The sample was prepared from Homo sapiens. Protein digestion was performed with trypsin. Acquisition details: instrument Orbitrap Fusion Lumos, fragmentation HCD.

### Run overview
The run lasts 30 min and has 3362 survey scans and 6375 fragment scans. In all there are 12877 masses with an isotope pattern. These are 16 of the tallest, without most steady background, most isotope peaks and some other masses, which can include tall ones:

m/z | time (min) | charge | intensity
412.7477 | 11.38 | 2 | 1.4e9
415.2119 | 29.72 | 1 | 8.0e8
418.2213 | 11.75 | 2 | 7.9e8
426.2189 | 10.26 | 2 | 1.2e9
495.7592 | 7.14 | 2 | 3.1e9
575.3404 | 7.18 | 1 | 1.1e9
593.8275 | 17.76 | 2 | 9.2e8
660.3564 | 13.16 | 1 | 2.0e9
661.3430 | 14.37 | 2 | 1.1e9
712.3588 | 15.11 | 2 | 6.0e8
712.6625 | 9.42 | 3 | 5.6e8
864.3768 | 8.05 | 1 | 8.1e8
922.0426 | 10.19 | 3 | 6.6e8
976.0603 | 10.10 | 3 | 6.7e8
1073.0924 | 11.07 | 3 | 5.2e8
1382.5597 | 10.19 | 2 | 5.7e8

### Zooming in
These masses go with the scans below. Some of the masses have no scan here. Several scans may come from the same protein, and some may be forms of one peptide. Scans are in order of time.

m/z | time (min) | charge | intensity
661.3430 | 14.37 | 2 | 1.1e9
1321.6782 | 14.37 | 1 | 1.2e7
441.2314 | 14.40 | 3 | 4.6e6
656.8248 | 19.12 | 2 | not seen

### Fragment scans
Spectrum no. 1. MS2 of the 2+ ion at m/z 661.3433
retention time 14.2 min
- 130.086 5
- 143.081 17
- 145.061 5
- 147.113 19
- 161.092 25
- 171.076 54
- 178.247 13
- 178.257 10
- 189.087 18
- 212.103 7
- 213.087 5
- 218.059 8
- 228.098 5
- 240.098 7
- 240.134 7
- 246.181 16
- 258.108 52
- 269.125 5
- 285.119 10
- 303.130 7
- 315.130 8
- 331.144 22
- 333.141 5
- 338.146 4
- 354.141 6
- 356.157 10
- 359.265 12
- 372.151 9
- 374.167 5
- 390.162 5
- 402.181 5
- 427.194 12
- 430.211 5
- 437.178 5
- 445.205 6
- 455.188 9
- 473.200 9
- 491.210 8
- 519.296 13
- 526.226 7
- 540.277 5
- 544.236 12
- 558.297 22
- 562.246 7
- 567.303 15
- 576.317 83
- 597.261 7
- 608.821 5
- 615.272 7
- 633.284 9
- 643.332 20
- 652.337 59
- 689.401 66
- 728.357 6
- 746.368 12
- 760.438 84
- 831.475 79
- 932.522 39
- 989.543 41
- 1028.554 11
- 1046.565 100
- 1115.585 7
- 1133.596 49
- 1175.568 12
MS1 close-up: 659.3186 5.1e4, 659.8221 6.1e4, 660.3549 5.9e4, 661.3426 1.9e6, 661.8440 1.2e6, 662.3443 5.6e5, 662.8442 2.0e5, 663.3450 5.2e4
Assigned peaks: {"y1": 147.11, "y2": 246.18, "y3": 359.27, "y4": 519.30, "y5": 576.32, "y6": 689.40, "y7": 760.44, "y8": 831.48, "y9": 932.52, "y10": 989.54, "y11": 1046.57, "y12": 1133.60, "y12^2": 567.30, "b2": 189.09, "b4": 333.14, "b5": 390.16, "b6": 491.21, "b7": 562.25, "b8": 633.28, "b9": 746.37, "b13": 1175.57, "y1-17": 130.09, "y11-18": 1028.55, "y12-18": 1115.59, "y12-18^2": 558.30, "y13-18^2": 608.82, "b2-18": 171.08, "b3-18": 258.11, "b4-18": 315.13, "b5-18": 372.15, "b6-18": 473.20, "b7-18": 544.24, "b8-18": 615.27, "b9-18": 728.36, "a2": 161.09, "precursor-18^2": 652.34, "internal AA": 143.08, "internal SG": 145.06, "internal GC(cam)": 218.06, "internal TSGG": 303.13, "internal LGC(cam)": 331.14, "internal ALGC(cam)": 402.18, "internal GC(cam)LV": 430.21}
Top candidate: STSGGTAALGC(cam)LVK (prob. 99%)

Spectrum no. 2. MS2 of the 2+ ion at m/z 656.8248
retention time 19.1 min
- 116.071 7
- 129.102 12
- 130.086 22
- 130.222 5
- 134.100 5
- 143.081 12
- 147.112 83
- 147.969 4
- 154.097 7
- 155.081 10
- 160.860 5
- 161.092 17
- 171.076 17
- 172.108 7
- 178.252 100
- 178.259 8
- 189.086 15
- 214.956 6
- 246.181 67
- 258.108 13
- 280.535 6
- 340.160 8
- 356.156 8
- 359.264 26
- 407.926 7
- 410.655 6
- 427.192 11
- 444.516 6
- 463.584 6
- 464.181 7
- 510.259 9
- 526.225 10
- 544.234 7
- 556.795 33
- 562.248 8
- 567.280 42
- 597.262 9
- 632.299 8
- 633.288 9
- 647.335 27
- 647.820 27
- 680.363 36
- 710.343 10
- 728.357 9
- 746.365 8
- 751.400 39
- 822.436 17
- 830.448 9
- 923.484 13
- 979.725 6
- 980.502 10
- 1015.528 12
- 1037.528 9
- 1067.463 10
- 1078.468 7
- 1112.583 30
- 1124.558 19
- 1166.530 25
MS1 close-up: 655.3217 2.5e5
Compared with scan 1, the neutral mass is about 9.04 Da lighter. Shared peaks include scan 1's b2, b7, b8, b9, y1, y2 and y3. Moved by the same mass: scan 1's b13 to 1166.53, y4 to 510.26, y5 to 567.28, y6 to 680.36, y7 to 751.40.
Assigned peaks: {"y1": 147.11, "y2": 246.18, "y3": 359.26, "y4": 510.26, "y5": 567.28, "y6": 680.36, "y7": 751.40, "y8": 822.44, "y9": 923.48, "y10": 980.50, "y11": 1037.53, "y12": 1124.56, "b2": 189.09, "b7": 562.25, "b8": 633.29, "b9": 746.37, "b12": 1067.46, "b13": 1166.53, "y1-18": 129.10, "y1-17": 130.09, "b2-18": 171.08, "b3-18": 258.11, "b7-18": 544.23, "b9-18": 728.36, "a2": 161.09, "precursor-18^2": 647.82, "internal AA": 143.08}
Top candidate: STSGGTAALGC(triox)LVK (prob. 90%)

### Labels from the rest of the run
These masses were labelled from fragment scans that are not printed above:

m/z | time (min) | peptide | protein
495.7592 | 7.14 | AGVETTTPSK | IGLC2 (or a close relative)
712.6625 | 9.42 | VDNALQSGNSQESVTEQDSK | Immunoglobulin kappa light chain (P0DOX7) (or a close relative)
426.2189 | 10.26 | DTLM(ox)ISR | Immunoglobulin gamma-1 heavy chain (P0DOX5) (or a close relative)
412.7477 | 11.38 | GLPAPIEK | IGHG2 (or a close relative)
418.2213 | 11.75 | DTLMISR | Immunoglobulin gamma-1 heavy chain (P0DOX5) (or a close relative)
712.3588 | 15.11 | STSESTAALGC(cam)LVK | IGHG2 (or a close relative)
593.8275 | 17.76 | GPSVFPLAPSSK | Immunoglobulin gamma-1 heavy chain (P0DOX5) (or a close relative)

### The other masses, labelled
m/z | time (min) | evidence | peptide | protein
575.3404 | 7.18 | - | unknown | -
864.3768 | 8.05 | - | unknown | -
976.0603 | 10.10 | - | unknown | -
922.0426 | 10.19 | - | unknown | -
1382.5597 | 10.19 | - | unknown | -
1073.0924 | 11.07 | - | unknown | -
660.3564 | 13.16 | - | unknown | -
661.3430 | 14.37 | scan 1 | STSGGTAALGC(cam)LVK | Immunoglobulin gamma-1 heavy chain (P0DOX5) (or a close relative)
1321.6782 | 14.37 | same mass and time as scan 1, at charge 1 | STSGGTAALGC(cam)LVK | Immunoglobulin gamma-1 heavy chain (P0DOX5) (or a close relative)
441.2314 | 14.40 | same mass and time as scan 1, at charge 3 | STSGGTAALGC(cam)LVK | Immunoglobulin gamma-1 heavy chain (P0DOX5) (or a close relative)
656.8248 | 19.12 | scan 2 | STSGGTAALGC(triox)LVK | Immunoglobulin gamma-1 heavy chain (P0DOX5) (or a close relative)
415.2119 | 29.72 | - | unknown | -